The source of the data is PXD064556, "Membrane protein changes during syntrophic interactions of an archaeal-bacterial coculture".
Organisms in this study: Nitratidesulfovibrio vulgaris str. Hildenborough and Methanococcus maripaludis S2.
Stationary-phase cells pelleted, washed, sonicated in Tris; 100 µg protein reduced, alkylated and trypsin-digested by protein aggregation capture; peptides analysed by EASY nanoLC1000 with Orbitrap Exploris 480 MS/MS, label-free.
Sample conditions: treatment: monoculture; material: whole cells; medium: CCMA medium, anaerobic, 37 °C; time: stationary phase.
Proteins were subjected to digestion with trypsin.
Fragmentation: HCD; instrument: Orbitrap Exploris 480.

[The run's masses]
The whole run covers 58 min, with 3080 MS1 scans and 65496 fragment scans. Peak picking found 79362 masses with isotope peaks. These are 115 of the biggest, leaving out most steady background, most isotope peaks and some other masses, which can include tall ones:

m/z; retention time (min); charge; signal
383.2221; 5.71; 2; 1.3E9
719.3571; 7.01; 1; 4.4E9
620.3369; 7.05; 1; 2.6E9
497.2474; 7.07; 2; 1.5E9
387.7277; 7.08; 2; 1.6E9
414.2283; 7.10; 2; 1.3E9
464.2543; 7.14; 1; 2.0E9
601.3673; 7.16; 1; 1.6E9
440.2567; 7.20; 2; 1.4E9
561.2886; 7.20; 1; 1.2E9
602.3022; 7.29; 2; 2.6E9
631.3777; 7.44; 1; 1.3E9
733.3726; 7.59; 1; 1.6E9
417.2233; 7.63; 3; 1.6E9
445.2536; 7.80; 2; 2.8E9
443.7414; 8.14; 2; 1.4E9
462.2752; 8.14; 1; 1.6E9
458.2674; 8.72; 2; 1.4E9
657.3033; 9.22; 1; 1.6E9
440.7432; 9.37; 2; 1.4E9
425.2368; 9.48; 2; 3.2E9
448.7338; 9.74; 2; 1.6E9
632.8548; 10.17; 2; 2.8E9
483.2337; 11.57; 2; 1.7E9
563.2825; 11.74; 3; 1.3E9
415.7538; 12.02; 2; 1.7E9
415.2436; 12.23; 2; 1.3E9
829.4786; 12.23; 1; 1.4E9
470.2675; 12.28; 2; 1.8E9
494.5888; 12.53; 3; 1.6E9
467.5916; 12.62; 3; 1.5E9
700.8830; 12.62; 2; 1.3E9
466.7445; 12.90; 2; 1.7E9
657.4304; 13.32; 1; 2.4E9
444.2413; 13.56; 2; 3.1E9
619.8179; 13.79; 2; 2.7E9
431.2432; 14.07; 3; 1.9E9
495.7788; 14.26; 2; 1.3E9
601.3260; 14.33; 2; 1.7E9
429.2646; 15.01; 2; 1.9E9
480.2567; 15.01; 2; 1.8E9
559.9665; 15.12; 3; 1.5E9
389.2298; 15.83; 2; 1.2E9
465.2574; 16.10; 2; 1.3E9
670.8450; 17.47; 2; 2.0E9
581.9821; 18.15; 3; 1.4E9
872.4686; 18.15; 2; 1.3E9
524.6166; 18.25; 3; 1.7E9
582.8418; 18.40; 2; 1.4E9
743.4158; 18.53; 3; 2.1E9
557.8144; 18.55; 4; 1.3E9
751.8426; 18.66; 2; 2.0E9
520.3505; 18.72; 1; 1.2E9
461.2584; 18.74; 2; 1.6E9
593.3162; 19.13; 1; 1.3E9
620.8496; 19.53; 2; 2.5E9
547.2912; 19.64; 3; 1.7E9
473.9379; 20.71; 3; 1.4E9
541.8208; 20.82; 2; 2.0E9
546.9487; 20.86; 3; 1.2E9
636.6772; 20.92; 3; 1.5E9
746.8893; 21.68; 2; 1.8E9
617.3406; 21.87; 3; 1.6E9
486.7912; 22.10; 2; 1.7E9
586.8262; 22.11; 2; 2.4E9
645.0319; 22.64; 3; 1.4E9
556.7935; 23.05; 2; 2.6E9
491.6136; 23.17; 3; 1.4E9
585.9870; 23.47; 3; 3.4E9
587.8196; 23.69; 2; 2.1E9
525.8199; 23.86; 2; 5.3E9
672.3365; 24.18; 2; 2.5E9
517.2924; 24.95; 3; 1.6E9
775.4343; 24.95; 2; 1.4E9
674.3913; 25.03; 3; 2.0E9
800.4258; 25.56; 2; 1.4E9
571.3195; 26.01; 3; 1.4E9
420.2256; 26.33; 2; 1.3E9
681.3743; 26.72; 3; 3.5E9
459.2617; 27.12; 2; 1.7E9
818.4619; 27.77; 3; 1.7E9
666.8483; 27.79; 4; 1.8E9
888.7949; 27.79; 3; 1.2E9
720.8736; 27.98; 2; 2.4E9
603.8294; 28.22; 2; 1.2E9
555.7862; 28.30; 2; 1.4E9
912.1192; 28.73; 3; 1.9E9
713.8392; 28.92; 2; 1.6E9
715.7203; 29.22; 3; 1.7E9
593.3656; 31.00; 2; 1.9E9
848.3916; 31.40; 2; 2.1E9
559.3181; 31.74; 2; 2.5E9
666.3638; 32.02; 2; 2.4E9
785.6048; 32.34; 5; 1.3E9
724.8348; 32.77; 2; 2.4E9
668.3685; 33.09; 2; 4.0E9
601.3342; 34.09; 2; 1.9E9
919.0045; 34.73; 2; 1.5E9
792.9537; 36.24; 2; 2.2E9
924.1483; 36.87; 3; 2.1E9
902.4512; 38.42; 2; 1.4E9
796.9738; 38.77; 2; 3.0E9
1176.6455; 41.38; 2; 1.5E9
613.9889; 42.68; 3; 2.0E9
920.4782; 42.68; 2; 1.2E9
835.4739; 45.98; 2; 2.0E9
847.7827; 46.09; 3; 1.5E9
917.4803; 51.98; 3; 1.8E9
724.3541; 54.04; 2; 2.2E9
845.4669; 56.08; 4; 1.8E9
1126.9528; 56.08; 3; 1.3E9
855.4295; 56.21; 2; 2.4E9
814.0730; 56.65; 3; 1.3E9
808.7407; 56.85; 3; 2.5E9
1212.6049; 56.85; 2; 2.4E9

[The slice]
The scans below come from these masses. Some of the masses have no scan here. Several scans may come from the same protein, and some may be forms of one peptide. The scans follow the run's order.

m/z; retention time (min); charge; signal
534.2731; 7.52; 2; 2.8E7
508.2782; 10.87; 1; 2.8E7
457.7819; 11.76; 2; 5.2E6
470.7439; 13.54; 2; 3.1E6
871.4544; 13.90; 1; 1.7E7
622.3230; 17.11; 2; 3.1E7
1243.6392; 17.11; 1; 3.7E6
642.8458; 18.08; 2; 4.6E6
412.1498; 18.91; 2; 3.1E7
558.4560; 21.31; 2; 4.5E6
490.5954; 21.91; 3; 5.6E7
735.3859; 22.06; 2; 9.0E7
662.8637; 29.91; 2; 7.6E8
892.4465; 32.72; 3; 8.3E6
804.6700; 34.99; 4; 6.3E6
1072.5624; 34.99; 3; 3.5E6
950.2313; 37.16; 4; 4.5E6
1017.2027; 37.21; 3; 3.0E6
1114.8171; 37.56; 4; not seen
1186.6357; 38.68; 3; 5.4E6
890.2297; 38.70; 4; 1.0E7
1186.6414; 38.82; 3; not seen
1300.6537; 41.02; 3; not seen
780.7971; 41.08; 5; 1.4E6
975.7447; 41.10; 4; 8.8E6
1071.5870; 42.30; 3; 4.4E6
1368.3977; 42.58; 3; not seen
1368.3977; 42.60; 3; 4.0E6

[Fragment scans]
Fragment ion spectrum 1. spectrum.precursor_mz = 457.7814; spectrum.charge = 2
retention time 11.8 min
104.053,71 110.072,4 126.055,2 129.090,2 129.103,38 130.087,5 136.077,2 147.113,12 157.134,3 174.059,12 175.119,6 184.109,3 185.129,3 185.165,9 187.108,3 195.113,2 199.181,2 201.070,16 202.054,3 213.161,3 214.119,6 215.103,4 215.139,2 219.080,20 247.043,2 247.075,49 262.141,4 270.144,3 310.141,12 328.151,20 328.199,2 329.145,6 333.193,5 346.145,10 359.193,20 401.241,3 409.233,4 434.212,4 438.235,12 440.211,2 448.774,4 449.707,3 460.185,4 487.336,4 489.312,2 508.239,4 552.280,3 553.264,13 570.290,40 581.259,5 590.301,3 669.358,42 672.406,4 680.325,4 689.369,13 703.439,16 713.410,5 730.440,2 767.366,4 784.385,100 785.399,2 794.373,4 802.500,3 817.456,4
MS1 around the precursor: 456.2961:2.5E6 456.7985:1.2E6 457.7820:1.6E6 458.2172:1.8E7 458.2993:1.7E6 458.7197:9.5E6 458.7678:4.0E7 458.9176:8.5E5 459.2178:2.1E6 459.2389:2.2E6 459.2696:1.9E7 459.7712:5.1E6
Peptide matches: unidentified
A peptide near this m/z would explain some peaks: MDVNPPDK [z=2] - y1 147.113, b2 247.075, y2 262.141, b3 346.145, y3 359.193, b4 460.185, y5 570.290, y6 669.358, y7 784.385

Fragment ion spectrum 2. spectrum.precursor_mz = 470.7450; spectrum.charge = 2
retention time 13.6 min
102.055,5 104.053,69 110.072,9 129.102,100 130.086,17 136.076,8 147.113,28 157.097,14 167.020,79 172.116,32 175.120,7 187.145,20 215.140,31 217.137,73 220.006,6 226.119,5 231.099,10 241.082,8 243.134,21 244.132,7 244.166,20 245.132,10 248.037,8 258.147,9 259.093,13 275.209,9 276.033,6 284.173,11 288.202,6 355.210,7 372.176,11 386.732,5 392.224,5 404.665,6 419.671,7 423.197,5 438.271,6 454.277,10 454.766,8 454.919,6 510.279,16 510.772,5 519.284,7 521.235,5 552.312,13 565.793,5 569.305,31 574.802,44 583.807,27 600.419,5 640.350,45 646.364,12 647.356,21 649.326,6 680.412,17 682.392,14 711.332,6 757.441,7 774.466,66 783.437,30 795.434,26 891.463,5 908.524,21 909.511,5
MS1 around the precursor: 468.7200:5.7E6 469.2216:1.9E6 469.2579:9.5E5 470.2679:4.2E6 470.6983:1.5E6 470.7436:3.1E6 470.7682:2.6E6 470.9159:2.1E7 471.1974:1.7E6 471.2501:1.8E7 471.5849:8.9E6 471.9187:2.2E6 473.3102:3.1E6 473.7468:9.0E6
Peptide matches: unidentified
A peptide near this m/z would explain some peaks: GVTIDVAHK [z=2] - y1 147.113, b2 157.097, b3 258.147, y2 284.173, y3 355.210, y4 454.277, y5 569.305, y6 682.392, y7 783.437

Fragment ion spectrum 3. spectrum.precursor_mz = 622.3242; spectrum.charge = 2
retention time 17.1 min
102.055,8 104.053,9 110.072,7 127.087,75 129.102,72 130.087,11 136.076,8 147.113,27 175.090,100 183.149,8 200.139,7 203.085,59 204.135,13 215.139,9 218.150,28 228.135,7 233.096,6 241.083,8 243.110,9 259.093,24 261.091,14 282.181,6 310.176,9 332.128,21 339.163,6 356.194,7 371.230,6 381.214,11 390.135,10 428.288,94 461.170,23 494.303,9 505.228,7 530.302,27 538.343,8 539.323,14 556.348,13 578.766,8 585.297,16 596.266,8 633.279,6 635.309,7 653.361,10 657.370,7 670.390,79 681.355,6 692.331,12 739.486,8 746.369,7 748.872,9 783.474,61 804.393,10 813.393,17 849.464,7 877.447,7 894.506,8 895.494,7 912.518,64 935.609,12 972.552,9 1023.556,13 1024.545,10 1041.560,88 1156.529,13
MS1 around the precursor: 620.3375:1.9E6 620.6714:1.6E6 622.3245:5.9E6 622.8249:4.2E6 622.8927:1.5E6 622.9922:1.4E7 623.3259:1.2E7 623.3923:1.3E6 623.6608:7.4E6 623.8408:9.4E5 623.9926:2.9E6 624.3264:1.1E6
Peptide matches:
1. AMEEINQPIAK [firm, 99%]
From: Carbamoyl phosphate synthase large chain (carB, Q6LYH8)
Identified fragments:
* 175.090 = a2
* 428.288 = y4
* 1041.560 = y9
* 670.390 = y6
* 129.102 = y1-18
* 912.518 = y8
* 783.474 = y7
* 203.085 = b2
* 218.150 = y2
* 147.113 = y1
* 259.093 = int. EE
* 461.170 = b4
* 332.128 = b3
* 539.323 = y5-17
* 261.091 = int. ME
* 556.348 = y5
* 1023.556 = y9-18
* 130.087 = y1-17
* 390.135 = int. MEE
* 653.361 = y6-17
* 243.110 = int. NQ
* 104.053 = imm M
* 102.055 = imm E
* 241.083 = int. EE-18
* 894.506 = y8-18
* 200.139 = y2-18
* 356.194 = int. INQ
* 228.135 = int. IN
* 895.494 = y8-17
* 282.181 = int. PIA
* 233.096 = int. ME-28
Further peaks fit a co-eluting peptide: IKEINLGTDHIQGEDGK [z=3] - y2 204.135, b3 371.230, y5 505.228, y7 746.369, y11 1156.529

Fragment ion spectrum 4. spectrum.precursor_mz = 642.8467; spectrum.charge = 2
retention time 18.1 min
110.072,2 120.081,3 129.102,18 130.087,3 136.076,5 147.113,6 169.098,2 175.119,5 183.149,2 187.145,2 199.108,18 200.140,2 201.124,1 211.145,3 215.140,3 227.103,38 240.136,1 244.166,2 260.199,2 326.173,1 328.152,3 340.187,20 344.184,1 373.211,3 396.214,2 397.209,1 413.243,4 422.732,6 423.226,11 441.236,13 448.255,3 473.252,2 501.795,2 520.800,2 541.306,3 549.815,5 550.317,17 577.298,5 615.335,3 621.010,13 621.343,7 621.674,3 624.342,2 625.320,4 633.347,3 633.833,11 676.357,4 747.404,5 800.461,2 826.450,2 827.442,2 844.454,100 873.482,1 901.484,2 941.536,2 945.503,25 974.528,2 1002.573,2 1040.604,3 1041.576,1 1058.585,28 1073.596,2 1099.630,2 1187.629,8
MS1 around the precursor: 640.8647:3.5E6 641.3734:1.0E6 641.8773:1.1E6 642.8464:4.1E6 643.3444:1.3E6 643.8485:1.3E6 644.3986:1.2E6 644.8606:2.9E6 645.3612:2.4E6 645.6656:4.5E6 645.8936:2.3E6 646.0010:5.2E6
Peptide matches: unidentified

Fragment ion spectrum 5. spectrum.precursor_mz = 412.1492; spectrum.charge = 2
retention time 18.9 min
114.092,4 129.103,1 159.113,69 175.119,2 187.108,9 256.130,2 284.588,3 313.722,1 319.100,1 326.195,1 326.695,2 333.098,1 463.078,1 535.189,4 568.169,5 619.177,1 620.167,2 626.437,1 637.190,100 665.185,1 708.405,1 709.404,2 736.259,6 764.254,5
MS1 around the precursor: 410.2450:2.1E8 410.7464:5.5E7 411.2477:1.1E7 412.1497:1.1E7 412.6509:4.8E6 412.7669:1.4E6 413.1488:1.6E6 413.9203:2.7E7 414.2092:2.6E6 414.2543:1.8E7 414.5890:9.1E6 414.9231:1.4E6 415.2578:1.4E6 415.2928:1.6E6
Peptide matches: none found

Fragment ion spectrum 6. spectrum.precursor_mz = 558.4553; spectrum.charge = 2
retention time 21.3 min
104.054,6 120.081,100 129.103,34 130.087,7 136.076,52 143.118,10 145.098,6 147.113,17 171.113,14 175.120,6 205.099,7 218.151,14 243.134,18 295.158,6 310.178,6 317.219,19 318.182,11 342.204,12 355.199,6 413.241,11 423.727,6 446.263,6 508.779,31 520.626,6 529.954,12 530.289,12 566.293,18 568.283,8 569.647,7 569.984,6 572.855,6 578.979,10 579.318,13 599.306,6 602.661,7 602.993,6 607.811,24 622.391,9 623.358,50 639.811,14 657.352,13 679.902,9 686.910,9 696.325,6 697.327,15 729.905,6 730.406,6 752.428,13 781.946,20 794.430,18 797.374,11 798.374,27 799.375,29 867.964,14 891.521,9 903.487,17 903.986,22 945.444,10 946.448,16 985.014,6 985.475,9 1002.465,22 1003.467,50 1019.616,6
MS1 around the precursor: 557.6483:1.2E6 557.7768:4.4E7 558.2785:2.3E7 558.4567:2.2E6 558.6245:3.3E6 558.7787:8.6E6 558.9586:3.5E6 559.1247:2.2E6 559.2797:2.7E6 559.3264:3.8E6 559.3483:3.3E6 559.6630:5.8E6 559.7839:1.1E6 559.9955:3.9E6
Peptide matches: no peptide assigned

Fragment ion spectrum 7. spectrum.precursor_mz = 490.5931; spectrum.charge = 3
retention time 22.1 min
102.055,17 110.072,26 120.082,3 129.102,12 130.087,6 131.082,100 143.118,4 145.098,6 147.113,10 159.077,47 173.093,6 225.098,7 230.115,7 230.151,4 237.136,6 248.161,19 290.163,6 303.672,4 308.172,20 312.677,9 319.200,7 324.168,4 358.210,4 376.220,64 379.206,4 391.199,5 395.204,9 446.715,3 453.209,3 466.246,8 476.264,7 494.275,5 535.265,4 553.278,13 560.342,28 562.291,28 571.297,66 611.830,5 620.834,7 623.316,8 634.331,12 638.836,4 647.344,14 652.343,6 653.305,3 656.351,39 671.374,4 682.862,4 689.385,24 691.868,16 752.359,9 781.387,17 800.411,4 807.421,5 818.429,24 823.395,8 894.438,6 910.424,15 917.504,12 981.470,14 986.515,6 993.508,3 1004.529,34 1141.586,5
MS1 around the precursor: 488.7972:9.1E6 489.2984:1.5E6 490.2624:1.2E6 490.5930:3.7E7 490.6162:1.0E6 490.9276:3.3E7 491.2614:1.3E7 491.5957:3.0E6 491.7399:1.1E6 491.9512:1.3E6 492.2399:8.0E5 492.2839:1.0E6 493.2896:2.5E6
Peptide matches:
1. SAAVHSVEEAIGATK [firm, 99%]
From: Carbamoyl phosphate synthase large chain (carB, Q6LYH8)
Identified fragments:
* 131.082 = a2
* 571.297 = y11^2
* 376.220 = y4
* 159.077 = b2
* 656.351 = y13^2
* 1004.529 = y10
* 560.342 = y6
* 562.291 = y11-18^2
* 110.072 = imm H
* 818.429 = y8
* 689.385 = y7
* 308.172 = int. AVH
* 248.161 = y2
* 102.055 = imm E
* 781.387 = b8
* 691.868 = y14^2
* 910.424 = b9
* 647.344 = y13-18^2
* 981.470 = b10
* 553.278 = b6
* 917.504 = y9
* 634.331 = b7-18
* 129.102 = y1-18
* 147.113 = y1
* 395.204 = int. AVHS
* 466.246 = b5
* 230.115 = b3
* 319.200 = y3
* 620.834 = y12^2
* 225.098 = int. HS
* 237.136 = int. VH
* 652.343 = b7
* 986.515 = y10-18
* 145.098 = int. AT-28
* 130.087 = y1-17
* 173.093 = int. AT
* 611.830 = y12-18^2
* 1141.586 = y11
* 391.199 = b8^2
* 671.374 = y7-18
* 800.411 = y8-18
* 535.265 = b6-18
* 230.151 = y2-18
* 324.168 = int. VHS
* 358.210 = y4-18
* 682.862 = y14-18^2
* 453.209 = int. HSVE
* 446.715 = b9-18^2

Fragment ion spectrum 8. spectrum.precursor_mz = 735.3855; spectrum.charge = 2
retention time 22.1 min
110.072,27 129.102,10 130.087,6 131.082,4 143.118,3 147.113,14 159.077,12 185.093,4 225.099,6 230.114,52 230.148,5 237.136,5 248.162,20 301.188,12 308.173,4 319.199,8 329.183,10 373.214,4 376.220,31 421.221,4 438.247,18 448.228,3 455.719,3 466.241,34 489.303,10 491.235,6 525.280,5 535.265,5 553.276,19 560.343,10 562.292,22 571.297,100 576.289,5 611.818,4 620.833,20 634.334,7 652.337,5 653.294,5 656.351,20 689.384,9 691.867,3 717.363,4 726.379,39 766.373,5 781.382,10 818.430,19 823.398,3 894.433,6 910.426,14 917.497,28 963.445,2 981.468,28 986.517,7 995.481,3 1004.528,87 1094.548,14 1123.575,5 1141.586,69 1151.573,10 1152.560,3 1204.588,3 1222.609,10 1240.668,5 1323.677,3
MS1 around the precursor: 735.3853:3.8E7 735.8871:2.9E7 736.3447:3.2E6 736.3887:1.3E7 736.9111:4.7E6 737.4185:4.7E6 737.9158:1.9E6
The same neutral mass as scan 7, at another charge and at about the same time. The peaks in common include scan 7's y8, y9, y10, y11, y11^2, y12^2, y13^2 and y14^2.
Peptide matches:
1. SAAVHSVEEAIGATK [firm, 99%]
From: Carbamoyl phosphate synthase large chain (carB, Q6LYH8)
Identified fragments:
* 571.297 = y11^2
* 1004.528 = y10
* 1141.586 = y11
* 230.114 = b3
* 726.379 = p-18^2
* 466.241 = b5
* 376.220 = y4
* 917.497 = y9
* 981.468 = b10
* 110.072 = imm H
* 562.292 = y11-18^2
* 248.162 = y2
* 620.833 = y12^2
* 656.351 = y13^2
* 818.430 = y8
* 553.276 = b6
* 438.247 = a5
* 1094.548 = b11
* 910.426 = b9
* 147.113 = y1
* 159.077 = b2
* 301.188 = y3-18
* 1222.609 = b13
* 129.102 = y1-18
* 329.183 = b4
* 1151.573 = b12
* 781.382 = b8
* 489.303 = y5
* 560.343 = y6
* 689.384 = y7
* 319.199 = y3
* 986.517 = y10-18
* 634.334 = b7-18
* 225.099 = int. HS
* 491.235 = b10^2
* 130.087 = y1-17
* 535.265 = b6-18
* 1123.575 = y11-18
* 237.136 = int. VH
* 576.289 = b12^2
* 1240.668 = y12
* 525.280 = a6
* 652.337 = b7
* 230.148 = y2-18
* 308.173 = int. AVH
* 131.082 = a2
* 448.228 = b5-18
* 691.867 = y14^2
* 455.719 = b9^2
* 1204.588 = b13-18
* 963.445 = b10-18

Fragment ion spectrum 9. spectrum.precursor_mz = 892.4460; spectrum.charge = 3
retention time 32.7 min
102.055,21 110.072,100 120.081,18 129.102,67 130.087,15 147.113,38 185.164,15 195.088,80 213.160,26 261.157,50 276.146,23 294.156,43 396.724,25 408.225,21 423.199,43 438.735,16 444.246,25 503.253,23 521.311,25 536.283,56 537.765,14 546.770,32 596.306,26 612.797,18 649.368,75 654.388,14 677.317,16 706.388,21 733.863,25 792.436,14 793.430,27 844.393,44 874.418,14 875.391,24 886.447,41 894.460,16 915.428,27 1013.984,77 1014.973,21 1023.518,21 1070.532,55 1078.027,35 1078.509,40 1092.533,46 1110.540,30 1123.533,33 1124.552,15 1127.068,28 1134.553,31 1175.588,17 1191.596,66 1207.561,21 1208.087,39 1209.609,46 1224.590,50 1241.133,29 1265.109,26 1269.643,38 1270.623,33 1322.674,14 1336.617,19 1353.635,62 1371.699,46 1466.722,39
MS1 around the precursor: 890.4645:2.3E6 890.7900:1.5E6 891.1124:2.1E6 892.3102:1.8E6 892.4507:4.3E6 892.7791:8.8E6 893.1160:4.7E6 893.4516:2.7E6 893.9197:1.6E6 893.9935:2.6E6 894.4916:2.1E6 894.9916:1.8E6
Peptide matches:
1. HGVELLGSTESVIETSEDRDLFNK [firm, 99%]
From: Carbamoyl phosphate synthase large chain (carB, Q6LYH8)
Identified fragments:
* 110.072 = imm H
* 195.088 = b2
* 1013.984 = y18^2
* 649.368 = b6
* 129.102 = y1-18
* 1191.596 = y21^2
* 1353.635 = y11
* 536.283 = b5
* 1070.532 = y19^2
* 1224.590 = y10
* 261.157 = y2
* 1092.533 = b11-18
* 1209.609 = b12
* 294.156 = b3
* 423.199 = b4
* 886.447 = p-18^3
* 1208.087 = b22^2
* 1466.722 = y12
* 147.113 = y1
* 1269.643 = y23^2
* 1078.027 = b20^2
* 1123.533 = y9
* 546.770 = b11-18^2
* 1134.553 = b21^2
* 1110.540 = b11
* 1241.133 = y22^2
* 1127.068 = y20^2
* 793.430 = b8
* 213.160 = int. VI
* 596.306 = b12-18^2
* 1265.109 = b23^2
* 733.863 = y12^2
* 521.311 = y4
* 396.724 = y6^2
* 276.146 = b3-18
* 503.253 = b10-18^2
* 706.388 = b7
* 408.225 = y3
* 102.055 = imm E
* 1207.561 = y10-17
* 1023.518 = b10
* 1336.617 = y11-17
* 612.797 = y10^2
* 120.081 = imm F
* 894.460 = b9
* 438.735 = b9-18^2
* 677.317 = y11^2
* 185.164 = int. VI-28
* 130.087 = y1-17
* 792.436 = y6

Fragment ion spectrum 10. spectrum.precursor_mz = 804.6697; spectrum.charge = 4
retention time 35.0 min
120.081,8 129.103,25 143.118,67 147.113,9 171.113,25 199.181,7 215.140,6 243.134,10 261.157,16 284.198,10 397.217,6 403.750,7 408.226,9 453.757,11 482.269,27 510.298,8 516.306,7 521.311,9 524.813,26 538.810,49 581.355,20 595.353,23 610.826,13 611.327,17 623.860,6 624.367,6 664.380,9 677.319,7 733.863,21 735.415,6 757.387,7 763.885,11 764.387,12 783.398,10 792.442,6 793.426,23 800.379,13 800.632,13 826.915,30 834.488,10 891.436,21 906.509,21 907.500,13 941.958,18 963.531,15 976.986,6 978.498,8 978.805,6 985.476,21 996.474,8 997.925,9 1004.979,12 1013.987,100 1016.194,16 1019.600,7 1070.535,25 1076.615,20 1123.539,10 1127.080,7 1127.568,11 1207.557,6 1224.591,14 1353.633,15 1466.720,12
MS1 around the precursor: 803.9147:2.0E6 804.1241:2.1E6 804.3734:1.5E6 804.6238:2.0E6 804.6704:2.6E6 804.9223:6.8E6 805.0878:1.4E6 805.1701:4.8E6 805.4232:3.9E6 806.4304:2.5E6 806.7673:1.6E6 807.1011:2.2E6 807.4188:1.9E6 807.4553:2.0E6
Relative to scan 9, this peptide measures about 540.33 Da heavier. The peaks in common include scan 9's y10, y11, y11^2, y12, y12^2, y18^2, y19^2 and y20^2. Shifted by that mass: that scan's b2 to 735.415 (b7 here), b3 to 834.488 (b8 here), b4 to 963.531 (b9 here), b5 to 1076.615 (b10 here).
Peptide matches:
1. GILEKHGVELLGSTESVIETSEDRDLFNK [firm, 99%]
From: Carbamoyl phosphate synthase large chain (carB, Q6LYH8)
Identified fragments:
* 1013.987 = y18^2
* 143.118 = a2
* 538.810 = b10^2
* 826.915 = y14^2
* 482.269 = b9^2
* 129.103 = y1-18
* 1070.535 = y19^2
* 171.113 = b2
* 595.353 = b11^2
* 733.863 = y12^2
* 985.476 = y17^2
* 891.436 = y15^2
* 1076.615 = b10
* 941.958 = y16^2
* 261.157 = y2
* 1353.633 = y11
* 963.531 = b9
* 1224.591 = y10
* 1004.979 = y18-18^2
* 1466.720 = y12
* 783.398 = y13^2
* 834.488 = b8
* 243.134 = int. LE
* 1123.539 = y9
* 284.198 = b3
* 408.226 = y3
* 521.311 = y4
* 147.113 = y1
* 120.081 = imm F
* 677.319 = y11^2
* 1127.080 = y20^2
* 792.442 = y6
* 624.367 = b12^2 13C
* 1207.557 = y10-17
* 735.415 = b7
* 623.860 = b12^2
* 215.140 = int. LE-28

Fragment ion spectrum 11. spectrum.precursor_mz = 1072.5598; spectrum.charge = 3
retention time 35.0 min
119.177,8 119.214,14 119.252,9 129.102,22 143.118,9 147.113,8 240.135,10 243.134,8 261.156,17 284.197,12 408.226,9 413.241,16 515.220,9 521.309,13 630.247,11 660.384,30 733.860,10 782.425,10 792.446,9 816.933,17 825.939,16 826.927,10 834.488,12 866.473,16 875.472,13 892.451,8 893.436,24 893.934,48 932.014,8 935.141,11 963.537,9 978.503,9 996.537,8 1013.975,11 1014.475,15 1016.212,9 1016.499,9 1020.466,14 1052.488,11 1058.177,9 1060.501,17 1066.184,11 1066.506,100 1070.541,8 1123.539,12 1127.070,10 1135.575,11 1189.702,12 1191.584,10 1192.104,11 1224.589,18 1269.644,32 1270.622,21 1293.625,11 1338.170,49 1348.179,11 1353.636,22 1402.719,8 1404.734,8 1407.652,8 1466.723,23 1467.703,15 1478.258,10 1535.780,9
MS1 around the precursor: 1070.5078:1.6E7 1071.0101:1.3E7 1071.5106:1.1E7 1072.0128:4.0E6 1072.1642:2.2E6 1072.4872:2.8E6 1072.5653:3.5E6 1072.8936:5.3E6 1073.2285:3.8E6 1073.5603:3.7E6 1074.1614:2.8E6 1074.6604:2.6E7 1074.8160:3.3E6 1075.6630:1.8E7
The same neutral mass as scan 10, at another charge and at about the same time. Recurring here: scan 10's y9, y10, y11, y12, y12^2, y18^2, y19^2 and y20^2.
Peptide matches:
1. GILEKHGVELLGSTESVIETSEDRDLFNK [firm, 99%]
From: Carbamoyl phosphate synthase large chain (carB, Q6LYH8)
Identified fragments:
* 1338.170 = y24^2
* 1269.644 = y23^2
* 660.384 = b6-18
* 1466.723 = y12
* 129.102 = y1-18
* 1353.636 = y11
* 1224.589 = y10
* 261.156 = y2
* 816.933 = b16-18^2
* 866.473 = b17-18^2
* 825.939 = b16^2
* 413.241 = b4
* 1014.475 = y18^2 13C
* 875.472 = b17^2
* 521.309 = y4
* 284.197 = b3
* 1189.702 = b11
* 1123.539 = y9
* 834.488 = b8
* 1348.179 = b25^2
* 1013.975 = y18^2
* 1478.258 = b27^2
* 782.425 = b15^2
* 1191.584 = y21^2
* 733.860 = y12^2
* 1127.070 = y20^2
* 792.446 = y6
* 143.118 = a2
* 963.537 = b9
* 408.226 = y3
* 1404.734 = b26^2
* 932.014 = b18^2
* 147.113 = y1
* 996.537 = b19^2
* 243.134 = int. LE
* 1070.541 = y19^2

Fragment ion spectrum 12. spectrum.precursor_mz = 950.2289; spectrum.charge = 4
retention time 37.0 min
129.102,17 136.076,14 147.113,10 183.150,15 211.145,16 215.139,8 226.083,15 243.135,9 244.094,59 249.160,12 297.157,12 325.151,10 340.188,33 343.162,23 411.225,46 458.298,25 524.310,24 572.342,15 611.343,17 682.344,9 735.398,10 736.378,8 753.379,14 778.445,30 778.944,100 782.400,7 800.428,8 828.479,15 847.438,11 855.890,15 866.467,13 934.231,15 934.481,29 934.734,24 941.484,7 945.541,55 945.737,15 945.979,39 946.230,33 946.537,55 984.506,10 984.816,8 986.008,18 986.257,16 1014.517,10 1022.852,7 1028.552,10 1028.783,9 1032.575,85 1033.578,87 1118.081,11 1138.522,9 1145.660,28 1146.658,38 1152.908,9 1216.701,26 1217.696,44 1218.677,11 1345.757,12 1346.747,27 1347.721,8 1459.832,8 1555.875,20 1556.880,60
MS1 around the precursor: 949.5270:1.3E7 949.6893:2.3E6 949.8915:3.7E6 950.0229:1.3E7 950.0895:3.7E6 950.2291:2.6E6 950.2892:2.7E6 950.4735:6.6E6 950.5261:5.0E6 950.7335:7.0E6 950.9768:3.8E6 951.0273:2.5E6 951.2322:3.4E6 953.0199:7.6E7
Peptide matches: unknown

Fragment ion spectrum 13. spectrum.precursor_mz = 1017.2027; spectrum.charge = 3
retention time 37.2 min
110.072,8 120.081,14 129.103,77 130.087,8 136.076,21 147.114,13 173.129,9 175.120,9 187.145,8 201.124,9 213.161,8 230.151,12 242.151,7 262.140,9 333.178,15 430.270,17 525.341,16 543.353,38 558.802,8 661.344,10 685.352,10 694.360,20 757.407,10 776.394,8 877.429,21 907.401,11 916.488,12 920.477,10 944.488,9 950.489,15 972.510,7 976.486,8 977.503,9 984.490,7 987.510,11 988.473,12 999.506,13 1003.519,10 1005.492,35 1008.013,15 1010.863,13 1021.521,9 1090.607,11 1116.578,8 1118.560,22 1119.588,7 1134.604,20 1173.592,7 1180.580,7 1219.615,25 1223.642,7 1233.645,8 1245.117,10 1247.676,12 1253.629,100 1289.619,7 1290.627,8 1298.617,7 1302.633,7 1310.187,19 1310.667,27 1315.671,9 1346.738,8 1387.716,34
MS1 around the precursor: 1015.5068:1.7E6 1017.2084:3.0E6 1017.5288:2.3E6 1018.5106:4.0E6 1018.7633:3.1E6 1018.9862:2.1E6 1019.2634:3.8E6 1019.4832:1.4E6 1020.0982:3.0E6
Peptide matches:
1. SLKEEGIYTILVNSNPATIQTDTNIADK selected as M+1 [good, 90%]
From: Carbamoyl phosphate synthase large chain (carB, Q6LYH8)
Identified fragments:
* 129.103 = y1-18
* 1005.492 = y9
* 1387.716 = y13
* 1219.615 = y11
* 1118.560 = y10
* 136.076 = imm Y
* 877.429 = y8
* 694.360 = y13^2
* 1134.604 = b10
* 333.178 = y3
* 147.114 = y1
* 1010.863 = p-18^3
* 1247.676 = b11
* 988.473 = y9-17
* 1003.519 = b9-18
* 757.407 = b7
* 685.352 = y13-18^2
* 920.477 = b8
* 661.344 = y6
* 173.129 = a2
* 201.124 = b2
* 1021.521 = b9
* 262.140 = y2
* 1346.738 = b12
* 1116.578 = b10-18
* 213.161 = int. LV
* 776.394 = y7
* 130.087 = y1-17
* 558.802 = b10-18^2
* 242.151 = int. IQ

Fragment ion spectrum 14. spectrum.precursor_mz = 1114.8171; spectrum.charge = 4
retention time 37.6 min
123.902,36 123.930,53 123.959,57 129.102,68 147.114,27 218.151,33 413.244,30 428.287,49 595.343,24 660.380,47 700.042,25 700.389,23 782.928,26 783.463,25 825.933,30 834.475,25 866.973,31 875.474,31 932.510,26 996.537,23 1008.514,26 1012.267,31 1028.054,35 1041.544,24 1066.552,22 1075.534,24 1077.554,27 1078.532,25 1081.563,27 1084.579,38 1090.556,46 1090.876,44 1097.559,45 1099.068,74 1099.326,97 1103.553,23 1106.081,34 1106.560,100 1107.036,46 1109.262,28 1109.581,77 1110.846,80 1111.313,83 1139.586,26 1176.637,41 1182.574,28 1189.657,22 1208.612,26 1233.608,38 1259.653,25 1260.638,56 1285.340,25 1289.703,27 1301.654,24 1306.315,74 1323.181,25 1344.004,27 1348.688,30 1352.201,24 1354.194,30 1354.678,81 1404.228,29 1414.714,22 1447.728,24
Against scan 11, the neutral mass is about 1240.58 Da heavier. The peaks in common include that scan's b4, b8, b16^2, b17^2, b19^2 and y1.
Peptide matches:
1. GILEKHGVELLGSTESVIETSEDRDLFNKAM(+15.99)EEINQPIAK [good, 90%]
From: Carbamoyl phosphate synthase large chain (carB, Q6LYH8)
Identified fragments:
* 129.102 = y1-18
* 428.287 = y4
* 660.380 = b6-18
* 1090.556 = b21^2
* 218.151 = y2
* 866.973 = b17-17^2
* 875.474 = b17^2
* 825.933 = b16^2
* 413.244 = b4
* 1348.688 = y36^3
* 1182.574 = y20^2
* 147.114 = y1
* 1081.563 = b21-18^2
* 1008.514 = y17-17^2
* 834.475 = b8
* 1259.653 = y11
* 783.463 = y7
* 595.343 = b11^2
* 1041.544 = y9
* 996.537 = b19^2
* 1066.552 = b29^3

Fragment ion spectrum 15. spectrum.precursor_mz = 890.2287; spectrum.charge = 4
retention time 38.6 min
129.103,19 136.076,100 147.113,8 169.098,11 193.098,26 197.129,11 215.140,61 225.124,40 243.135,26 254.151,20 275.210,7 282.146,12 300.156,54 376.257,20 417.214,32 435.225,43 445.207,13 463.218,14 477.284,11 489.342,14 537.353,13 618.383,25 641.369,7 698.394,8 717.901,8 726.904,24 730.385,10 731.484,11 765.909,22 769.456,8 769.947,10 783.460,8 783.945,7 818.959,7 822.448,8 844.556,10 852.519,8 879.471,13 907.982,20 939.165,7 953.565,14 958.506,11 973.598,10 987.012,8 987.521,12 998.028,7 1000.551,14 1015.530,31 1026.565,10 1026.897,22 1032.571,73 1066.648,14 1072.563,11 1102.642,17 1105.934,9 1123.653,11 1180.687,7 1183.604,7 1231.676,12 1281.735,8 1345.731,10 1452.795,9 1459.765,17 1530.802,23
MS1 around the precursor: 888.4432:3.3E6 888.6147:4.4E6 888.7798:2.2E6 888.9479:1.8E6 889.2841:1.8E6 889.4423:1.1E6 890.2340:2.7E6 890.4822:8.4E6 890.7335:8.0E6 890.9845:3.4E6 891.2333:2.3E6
Peptide matches:
1. ELGYPAIVRPAFTLGGTGGGIANNEEELIEITKK [firm, 99%]
From: Carbamoyl phosphate synthase large chain (carB, Q6LYH8)
Identified fragments:
* 136.076 = imm Y
* 1032.571 = y30^3
* 215.140 = a2
* 300.156 = b3
* 435.225 = a4
* 225.124 = b2-18
* 417.214 = int. PAFT
* 1015.530 = y20^2
* 243.135 = b2
* 618.383 = y5
* 1530.802 = y13
* 765.909 = y13^2
* 376.257 = y3
* 907.982 = y17^2
* 129.103 = y1-18
* 1459.765 = y12
* 1102.642 = y9
* 463.218 = b4
* 489.342 = y4
* 537.353 = int. PAIVR
* 879.471 = y16^2
* 445.207 = b4-18
* 987.521 = y19^2 13C
* 1231.676 = y10
* 282.146 = b3-18
* 958.506 = y18^2
* 169.098 = int. PA
* 1345.731 = y11
* 730.385 = y12^2
* 973.598 = y8
* 844.556 = y7
* 1105.934 = y32^3
* 987.012 = y19^2
* 822.448 = y14^2
* 147.113 = y1
* 275.210 = y2

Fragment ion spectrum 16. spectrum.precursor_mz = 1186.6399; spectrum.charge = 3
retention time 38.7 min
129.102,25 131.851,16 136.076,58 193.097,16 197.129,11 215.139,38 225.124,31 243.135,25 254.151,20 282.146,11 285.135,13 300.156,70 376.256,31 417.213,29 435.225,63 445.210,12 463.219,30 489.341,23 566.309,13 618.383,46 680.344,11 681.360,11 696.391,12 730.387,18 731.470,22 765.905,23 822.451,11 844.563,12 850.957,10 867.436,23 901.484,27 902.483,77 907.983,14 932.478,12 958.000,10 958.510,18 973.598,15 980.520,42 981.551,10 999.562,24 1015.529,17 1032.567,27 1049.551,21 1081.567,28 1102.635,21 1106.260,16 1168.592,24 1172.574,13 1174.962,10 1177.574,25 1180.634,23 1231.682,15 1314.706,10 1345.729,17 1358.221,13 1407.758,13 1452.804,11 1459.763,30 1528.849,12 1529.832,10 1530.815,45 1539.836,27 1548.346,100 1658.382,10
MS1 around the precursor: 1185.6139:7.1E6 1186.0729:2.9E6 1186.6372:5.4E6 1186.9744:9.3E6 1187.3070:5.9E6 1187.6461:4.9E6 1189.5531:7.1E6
The same neutral mass as scan 15, in a different charge state and at about the same time. Shared peaks include scan 15's y12, y12^2, y13, y13^2, y14^2, y17^2, y18^2 and y20^2.
Peptide matches:
1. ELGYPAIVRPAFTLGGTGGGIANNEEELIEITKK [firm, 99%]
From: Carbamoyl phosphate synthase large chain (carB, Q6LYH8)
Identified fragments:
* 1548.346 = y30^2
* 300.156 = b3
* 435.225 = a4
* 136.076 = imm Y
* 618.383 = y5
* 1530.815 = y13
* 215.139 = a2
* 376.256 = y3
* 225.124 = b2-18
* 463.219 = b4
* 1459.763 = y12
* 417.213 = int. PAFT
* 1539.836 = y30-17^2
* 129.102 = y1-18
* 243.135 = b2
* 999.562 = b9
* 1180.634 = p-18^3
* 489.341 = y4
* 765.905 = y13^2
* 731.470 = y6
* 1102.635 = y9
* 958.510 = y18^2
* 730.387 = y12^2
* 1345.729 = y11
* 1015.529 = y20^2
* 1231.682 = y10
* 973.598 = y8
* 907.983 = y17^2
* 1407.758 = y27^2
* 1358.221 = y26^2
* 445.210 = b4-18
* 1528.849 = b14
* 844.563 = y7
* 822.451 = y14^2
* 282.146 = b3-18
* 850.957 = y15^2
* 1314.706 = b12
* 958.000 = b20^2
* 981.551 = b9-18
* 1658.382 = y32^2

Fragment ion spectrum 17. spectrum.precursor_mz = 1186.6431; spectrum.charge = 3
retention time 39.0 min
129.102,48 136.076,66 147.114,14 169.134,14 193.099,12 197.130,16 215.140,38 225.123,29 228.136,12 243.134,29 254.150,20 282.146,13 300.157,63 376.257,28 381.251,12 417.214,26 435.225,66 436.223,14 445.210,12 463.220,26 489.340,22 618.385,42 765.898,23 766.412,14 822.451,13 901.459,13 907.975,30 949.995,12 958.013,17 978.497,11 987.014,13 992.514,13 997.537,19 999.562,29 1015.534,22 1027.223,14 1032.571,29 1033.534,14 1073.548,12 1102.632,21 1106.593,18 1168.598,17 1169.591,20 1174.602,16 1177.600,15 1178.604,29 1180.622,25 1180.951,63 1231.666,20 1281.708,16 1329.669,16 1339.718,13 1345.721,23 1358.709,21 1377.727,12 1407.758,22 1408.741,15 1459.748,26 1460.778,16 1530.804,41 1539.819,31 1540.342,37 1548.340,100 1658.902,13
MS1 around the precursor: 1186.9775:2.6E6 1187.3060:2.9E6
The same precursor as scan 16 and at about the same time. The peaks in common include that scan's y12, y13, y13^2, y14^2, y17^2, y20^2, y27^2 and y30^2.
Peptide matches:
1. ELGYPAIVRPAFTLGGTGGGIANNEEELIEITKK [firm, 99%]
From: Carbamoyl phosphate synthase large chain (carB, Q6LYH8)
Identified fragments:
* 1548.340 = y30^2
* 435.225 = a4
* 136.076 = imm Y
* 1180.951 = p-17^3
* 300.157 = b3
* 129.102 = y1-18
* 618.385 = y5
* 1530.804 = y13
* 215.140 = a2
* 1539.819 = y30-17^2
* 907.975 = y17^2
* 999.562 = b9
* 243.134 = b2
* 225.123 = b2-18
* 376.257 = y3
* 417.214 = int. PAFT
* 463.220 = b4
* 1459.748 = y12
* 1180.622 = p-18^3
* 765.898 = y13^2
* 1345.721 = y11
* 489.340 = y4
* 1407.758 = y27^2
* 1015.534 = y20^2
* 1102.632 = y9
* 1231.666 = y10
* 958.013 = b20^2
* 147.114 = y1
* 822.451 = y14^2
* 282.146 = b3-18
* 987.014 = y19^2
* 949.995 = y18-17^2
* 228.136 = int. LGG
* 445.210 = b4-18
* 381.251 = int. PAIV
* 978.497 = y19-17^2

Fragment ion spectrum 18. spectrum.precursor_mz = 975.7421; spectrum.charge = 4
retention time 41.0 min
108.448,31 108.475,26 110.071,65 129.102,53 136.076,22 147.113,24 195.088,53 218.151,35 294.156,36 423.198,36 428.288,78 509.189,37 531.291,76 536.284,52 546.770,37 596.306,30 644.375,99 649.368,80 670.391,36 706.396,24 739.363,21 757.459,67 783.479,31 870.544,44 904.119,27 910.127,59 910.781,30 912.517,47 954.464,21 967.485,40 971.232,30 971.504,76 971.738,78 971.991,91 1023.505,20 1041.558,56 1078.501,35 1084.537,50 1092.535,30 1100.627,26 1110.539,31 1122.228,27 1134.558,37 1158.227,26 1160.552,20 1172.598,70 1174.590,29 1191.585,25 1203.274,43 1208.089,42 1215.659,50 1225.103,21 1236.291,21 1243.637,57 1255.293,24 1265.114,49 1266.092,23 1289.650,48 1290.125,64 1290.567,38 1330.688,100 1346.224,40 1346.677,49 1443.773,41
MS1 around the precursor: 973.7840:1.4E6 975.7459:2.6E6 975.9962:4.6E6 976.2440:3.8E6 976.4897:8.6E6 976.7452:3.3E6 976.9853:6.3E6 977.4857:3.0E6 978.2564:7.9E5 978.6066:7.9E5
Against scan 9, the neutral mass is about 1224.62 Da heavier. Shared peaks include that scan's b6, b7, b10, b11, b21^2, b22^2, b23^2 and y1. Shifted by that mass, divided by the ion's charge: that scan's y10^2 to 1225.103 (y21^2 here).
Peptide matches:
1. HGVELLGSTESVIETSEDRDLFNKAMEEINQPIAK [firm, 99%]
From: Carbamoyl phosphate synthase large chain (carB, Q6LYH8)
Identified fragments:
* 649.368 = b6
* 428.288 = y4
* 1172.598 = y10
* 110.071 = imm H
* 910.127 = b25^3
* 1243.637 = y11
* 1041.558 = y9
* 129.102 = y1-18
* 195.088 = b2
* 536.284 = b5
* 1084.537 = y29^3
* 1265.114 = b23^2
* 912.517 = y8
* 1208.089 = b22^2
* 1134.558 = b21^2
* 546.770 = b11-18^2
* 423.198 = b4
* 670.391 = y6
* 294.156 = b3
* 218.151 = y2
* 1110.539 = b11
* 783.479 = y7
* 596.306 = b12-18^2
* 1092.535 = b11-18
* 971.232 = p-18^4
* 1174.590 = y20^2
* 1122.228 = y30^3
* 1158.227 = b31^3
* 706.396 = b7
* 147.113 = y1
* 1225.103 = y21^2
* 1023.505 = b10
Further peaks fit a co-eluting peptide: YTDELDDETLILGDIAR [z=2] - b4 509.189, y5 531.291, y6 644.375, y7 757.459, y8 870.544, y10 1100.627, y11 1215.659, y12 1330.688, y13 1443.773

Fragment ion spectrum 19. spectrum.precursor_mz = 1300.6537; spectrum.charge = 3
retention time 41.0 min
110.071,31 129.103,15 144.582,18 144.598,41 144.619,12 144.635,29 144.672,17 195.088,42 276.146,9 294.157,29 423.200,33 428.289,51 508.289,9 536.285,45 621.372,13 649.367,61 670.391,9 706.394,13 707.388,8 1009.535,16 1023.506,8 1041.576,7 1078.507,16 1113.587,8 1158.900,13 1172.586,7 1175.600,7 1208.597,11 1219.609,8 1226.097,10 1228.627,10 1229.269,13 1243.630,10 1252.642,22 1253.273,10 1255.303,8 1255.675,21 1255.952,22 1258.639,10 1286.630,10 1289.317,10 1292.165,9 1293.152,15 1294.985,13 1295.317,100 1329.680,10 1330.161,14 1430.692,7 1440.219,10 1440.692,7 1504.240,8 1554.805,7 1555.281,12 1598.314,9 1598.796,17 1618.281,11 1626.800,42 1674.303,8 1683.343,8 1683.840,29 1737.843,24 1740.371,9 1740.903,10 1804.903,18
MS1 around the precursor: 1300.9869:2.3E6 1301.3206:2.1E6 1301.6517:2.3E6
The same neutral mass as scan 18, at another charge and at about the same time. The peaks in common include scan 18's b6, b7, b10, y4, y6, y9, y10 and y11.
Peptide matches:
1. HGVELLGSTESVIETSEDRDLFNKAMEEINQPIAK [good, 90%]
From: Carbamoyl phosphate synthase large chain (carB, Q6LYH8)
Identified fragments:
* 649.367 = b6
* 428.289 = y4
* 536.285 = b5
* 195.088 = b2
* 423.200 = b4
* 110.071 = imm H
* 294.157 = b3
* 129.103 = y1-18
* 621.372 = a6
* 1294.985 = p-17^3
* 706.394 = b7
* 1243.630 = y11
* 276.146 = b3-18
* 508.289 = a5
* 670.391 = y6
* 1023.506 = b10
* 1674.303 = y30-17^2
* 1172.586 = y10
* 1430.692 = y25-17^2
* 1041.576 = y9

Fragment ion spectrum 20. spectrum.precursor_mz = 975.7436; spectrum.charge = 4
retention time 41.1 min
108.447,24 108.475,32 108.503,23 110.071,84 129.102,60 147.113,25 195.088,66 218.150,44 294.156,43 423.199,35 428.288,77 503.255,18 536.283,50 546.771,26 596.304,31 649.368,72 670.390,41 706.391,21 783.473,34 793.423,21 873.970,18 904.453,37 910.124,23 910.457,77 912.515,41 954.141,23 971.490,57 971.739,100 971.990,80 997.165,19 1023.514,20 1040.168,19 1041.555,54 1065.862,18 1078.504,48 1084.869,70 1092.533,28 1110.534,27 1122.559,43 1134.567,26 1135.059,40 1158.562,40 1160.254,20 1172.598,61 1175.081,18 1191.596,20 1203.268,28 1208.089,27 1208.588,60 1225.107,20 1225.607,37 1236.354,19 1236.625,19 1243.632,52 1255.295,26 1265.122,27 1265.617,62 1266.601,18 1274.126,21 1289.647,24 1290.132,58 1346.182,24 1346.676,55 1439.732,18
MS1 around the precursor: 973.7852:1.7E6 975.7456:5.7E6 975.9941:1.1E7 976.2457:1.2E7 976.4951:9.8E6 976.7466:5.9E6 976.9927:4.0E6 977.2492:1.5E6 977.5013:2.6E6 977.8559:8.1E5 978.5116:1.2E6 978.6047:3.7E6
The same precursor as scan 18 and at about the same time. Shared peaks include scan 18's y4, y6, y7, y8, y9, y10, y11 and y21^2.
Peptide matches:
1. HGVELLGSTESVIETSEDRDLFNKAMEEINQPIAK [firm, 99%]
From: Carbamoyl phosphate synthase large chain (carB, Q6LYH8)
Identified fragments:
* 971.739 = p-17^4 13C
* 110.071 = imm H
* 971.990 = p-17^4 13C2
* 428.288 = y4
* 649.368 = b6
* 195.088 = b2
* 1265.617 = b23^2 13C
* 1172.598 = y10
* 129.102 = y1-18
* 1208.588 = b22^2 13C
* 971.490 = p-17^4
* 1346.676 = y23^2 13C
* 1041.555 = y9
* 1243.632 = y11
* 536.283 = b5
* 218.150 = y2
* 294.156 = b3
* 1122.559 = y19-17^2
* 670.390 = y6
* 912.515 = y8
* 1135.059 = b21^2 13C
* 1225.607 = y21^2 13C
* 423.199 = b4
* 783.473 = y7
* 596.304 = b12-18^2
* 1092.533 = b11-18
* 1265.122 = b23^2
* 1208.089 = b22^2
* 1110.534 = b11
* 546.771 = b11-18^2
* 1134.567 = b21^2
* 147.113 = y1
* 1346.182 = y23^2
* 910.124 = b25^3
* 706.391 = b7
* 793.423 = b8
* 1191.596 = b12-18
* 1023.514 = b10
* 1225.107 = y21^2
* 503.255 = b10-18^2

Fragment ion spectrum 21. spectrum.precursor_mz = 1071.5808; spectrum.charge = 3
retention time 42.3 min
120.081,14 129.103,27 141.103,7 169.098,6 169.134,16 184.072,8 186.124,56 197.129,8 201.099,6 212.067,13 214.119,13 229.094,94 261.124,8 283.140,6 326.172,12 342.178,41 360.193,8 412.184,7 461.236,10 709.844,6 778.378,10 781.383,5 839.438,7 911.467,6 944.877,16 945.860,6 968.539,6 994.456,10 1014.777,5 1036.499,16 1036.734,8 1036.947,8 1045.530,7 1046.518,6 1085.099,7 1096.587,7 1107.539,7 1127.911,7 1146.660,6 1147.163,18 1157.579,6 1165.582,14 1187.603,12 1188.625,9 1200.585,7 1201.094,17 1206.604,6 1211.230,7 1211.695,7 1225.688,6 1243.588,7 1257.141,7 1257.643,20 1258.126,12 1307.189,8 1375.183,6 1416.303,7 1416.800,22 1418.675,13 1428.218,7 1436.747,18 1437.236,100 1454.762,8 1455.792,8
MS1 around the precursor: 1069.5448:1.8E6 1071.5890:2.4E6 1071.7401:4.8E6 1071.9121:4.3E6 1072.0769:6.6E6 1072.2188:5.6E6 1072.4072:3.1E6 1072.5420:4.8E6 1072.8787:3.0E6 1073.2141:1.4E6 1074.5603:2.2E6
Peptide matches: no confident match

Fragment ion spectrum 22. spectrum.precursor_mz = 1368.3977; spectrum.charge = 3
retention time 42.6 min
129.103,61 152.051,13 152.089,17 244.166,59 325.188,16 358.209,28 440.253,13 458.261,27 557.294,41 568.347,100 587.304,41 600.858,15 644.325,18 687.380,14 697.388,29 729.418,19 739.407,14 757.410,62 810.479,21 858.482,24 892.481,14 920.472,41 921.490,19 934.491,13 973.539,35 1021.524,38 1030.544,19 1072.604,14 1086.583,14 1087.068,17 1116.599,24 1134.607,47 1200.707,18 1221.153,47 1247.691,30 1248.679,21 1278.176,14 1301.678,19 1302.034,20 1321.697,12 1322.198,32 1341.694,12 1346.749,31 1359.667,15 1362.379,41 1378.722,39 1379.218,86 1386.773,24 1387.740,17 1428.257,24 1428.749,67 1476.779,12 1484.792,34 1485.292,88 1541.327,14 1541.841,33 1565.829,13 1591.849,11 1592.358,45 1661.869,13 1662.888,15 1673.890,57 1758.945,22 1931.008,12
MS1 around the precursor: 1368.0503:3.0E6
Peptide matches:
1. SLKEEGIYTILVN(+0.98)SNPATIQTDTNIADKVYLEPLNPK [tentative, 55%]
2. SLKEEGIYTILVNSNPATIQTDTNIADKVYLEPLNPK selected as M+1 [speculative, 35%]
3. SLKEEGIYTILVNSN(+0.98)PATIQTDTNIADKVYLEPLNPK [speculative, 5%]
From: Carbamoyl phosphate synthase large chain (carB, Q6LYH8)
Identified fragments, assuming the first:
* 568.347 = y5
* 1485.292 = y27^2
* 1379.218 = y25^2
* 1428.749 = y26^2
* 757.410 = b7
* 129.103 = y1-18
* 244.166 = y2
* 1673.890 = y30^2
* 1221.153 = y22^2
* 1134.607 = b10
* 1592.358 = y29^2
* 1362.379 = p-18^3
* 587.304 = b5
* 920.472 = b8
* 1021.524 = b9
* 973.539 = y8
* 1541.841 = y28^2
* 1322.198 = y24^2 13C
* 1346.749 = b12
* 1247.691 = b11
* 697.388 = y6
* 358.209 = y3
* 458.261 = b4
* 1116.599 = b10-18
* 1386.773 = y12
* 1758.945 = y32^2
* 810.479 = y7
* 729.418 = a7
* 1301.678 = y35^3
* 644.325 = b6
* 1200.707 = y10
* 1087.068 = b20^2
* 325.188 = int. PLN
* 600.858 = y10^2
* 1662.888 = b15
* 1072.604 = y9
* 892.481 = a8
* 1086.583 = y19^2
* 1278.176 = y23^2
* 739.407 = b7-18
* 440.253 = b4-18
* 1565.829 = b29^2
* 1476.779 = y27-17^2
* 1321.697 = y24^2
* 1931.008 = y17

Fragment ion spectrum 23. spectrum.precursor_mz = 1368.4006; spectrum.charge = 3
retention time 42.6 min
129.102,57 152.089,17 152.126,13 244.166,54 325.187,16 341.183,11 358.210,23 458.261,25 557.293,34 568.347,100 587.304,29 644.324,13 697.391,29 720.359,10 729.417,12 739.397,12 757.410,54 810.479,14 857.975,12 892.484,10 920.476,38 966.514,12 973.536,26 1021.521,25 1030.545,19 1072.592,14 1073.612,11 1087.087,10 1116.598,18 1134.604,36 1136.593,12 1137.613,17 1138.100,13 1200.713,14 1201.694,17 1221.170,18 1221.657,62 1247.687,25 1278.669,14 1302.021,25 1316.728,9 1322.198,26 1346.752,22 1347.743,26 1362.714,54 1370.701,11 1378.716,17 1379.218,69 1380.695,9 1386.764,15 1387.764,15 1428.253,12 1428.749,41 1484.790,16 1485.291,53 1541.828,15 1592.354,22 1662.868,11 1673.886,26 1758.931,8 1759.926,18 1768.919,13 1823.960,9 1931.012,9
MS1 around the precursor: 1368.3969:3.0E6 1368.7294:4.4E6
Peptide matches:
1. SLKEEGIYTILVNSN(+0.98)PATIQTDTNIADKVYLEPLNPK [fair, 80%]
2. SLKEEGIYTILVN(+0.98)SNPATIQTDTNIADKVYLEPLNPK [speculative, 5%]
3. SLKEEGIYTILVNSNPATIQ(+0.98)TDTNIADKVYLEPLNPK [speculative, 5%]
These differ only in where the modification sits.
From: Carbamoyl phosphate synthase large chain (carB, Q6LYH8)
Identified fragments, assuming the first:
* 568.347 = y5
* 1379.218 = y25^2
* 129.102 = y1-18
* 757.410 = b7
* 244.166 = y2
* 1362.714 = p-17^3
* 1485.291 = y27^2
* 1428.749 = y26^2
* 920.476 = b8
* 1134.604 = b10
* 697.391 = y6
* 587.304 = b5
* 1673.886 = y30^2
* 1322.198 = y24^2
* 973.536 = y8
* 458.261 = b4
* 1247.687 = b11
* 1021.521 = b9
* 358.210 = y3
* 1346.752 = b12
* 1592.354 = y29^2
* 1221.170 = y22^2
* 1116.598 = b10-18
* 1759.926 = b16
* 1137.613 = b21^2
* 325.187 = int. PLN
* 1387.764 = y12 13C
* 1386.764 = y12
* 1541.828 = y28^2
* 810.479 = y7
* 1072.592 = y9
* 1200.713 = y10
* 1278.669 = y23^2
* 644.324 = b6
* 857.975 = y15^2
* 729.417 = a7
* 739.397 = b7-18
* 966.514 = b18^2
* 1662.868 = b15
* 341.183 = y3-17
* 1370.701 = y25-17^2
* 1087.087 = b20^2
* 892.484 = a8
* 1931.012 = y17
* 1758.931 = y32^2

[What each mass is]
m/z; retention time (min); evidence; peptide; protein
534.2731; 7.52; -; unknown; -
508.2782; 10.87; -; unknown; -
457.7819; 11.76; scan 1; unknown; -
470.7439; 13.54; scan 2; unknown; -
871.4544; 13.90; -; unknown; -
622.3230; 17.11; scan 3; AMEEINQPIAK; carB
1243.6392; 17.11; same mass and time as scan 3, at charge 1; AMEEINQPIAK; carB
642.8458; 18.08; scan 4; unknown; -
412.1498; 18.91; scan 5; unknown; -
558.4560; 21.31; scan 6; unknown; -
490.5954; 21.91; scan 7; SAAVHSVEEAIGATK; carB
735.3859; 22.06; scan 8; SAAVHSVEEAIGATK; carB
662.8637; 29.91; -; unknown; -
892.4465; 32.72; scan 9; HGVELLGSTESVIETSEDRDLFNK; carB
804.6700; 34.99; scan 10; GILEKHGVELLGSTESVIETSEDRDLFNK; carB
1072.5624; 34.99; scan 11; GILEKHGVELLGSTESVIETSEDRDLFNK; carB
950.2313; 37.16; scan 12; unknown; -
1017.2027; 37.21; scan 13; SLKEEGIYTILVNSNPATIQTDTNIADK selected as M+1; carB
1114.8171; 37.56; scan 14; GILEKHGVELLGSTESVIETSEDRDLFNKAM(+15.99)EEINQPIAK; carB
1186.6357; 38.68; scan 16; ELGYPAIVRPAFTLGGTGGGIANNEEELIEITKK; carB
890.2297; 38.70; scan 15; ELGYPAIVRPAFTLGGTGGGIANNEEELIEITKK; carB
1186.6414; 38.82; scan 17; ELGYPAIVRPAFTLGGTGGGIANNEEELIEITKK; carB
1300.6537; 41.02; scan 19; HGVELLGSTESVIETSEDRDLFNKAMEEINQPIAK; carB
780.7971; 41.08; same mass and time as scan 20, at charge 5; HGVELLGSTESVIETSEDRDLFNKAMEEINQPIAK; carB
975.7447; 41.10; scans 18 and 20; HGVELLGSTESVIETSEDRDLFNKAMEEINQPIAK; carB
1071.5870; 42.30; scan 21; unknown; -
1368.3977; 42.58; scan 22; SLKEEGIYTILVN(+0.98)SNPATIQTDTNIADKVYLEPLNPK (modification uncertain); carB
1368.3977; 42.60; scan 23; SLKEEGIYTILVNSN(+0.98)PATIQTDTNIADKVYLEPLNPK (site uncertain); carB

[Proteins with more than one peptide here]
- Scans 3, 7, 8, 9, 10, 11, 13, 14, 15, 16, 17, 18, 19, 20, 22 and 23: 9 peptides of Carbamoyl phosphate synthase large chain (carB, Q6LYH8). These scans cover residues 35-71 and 105-193 of its 1081 residues.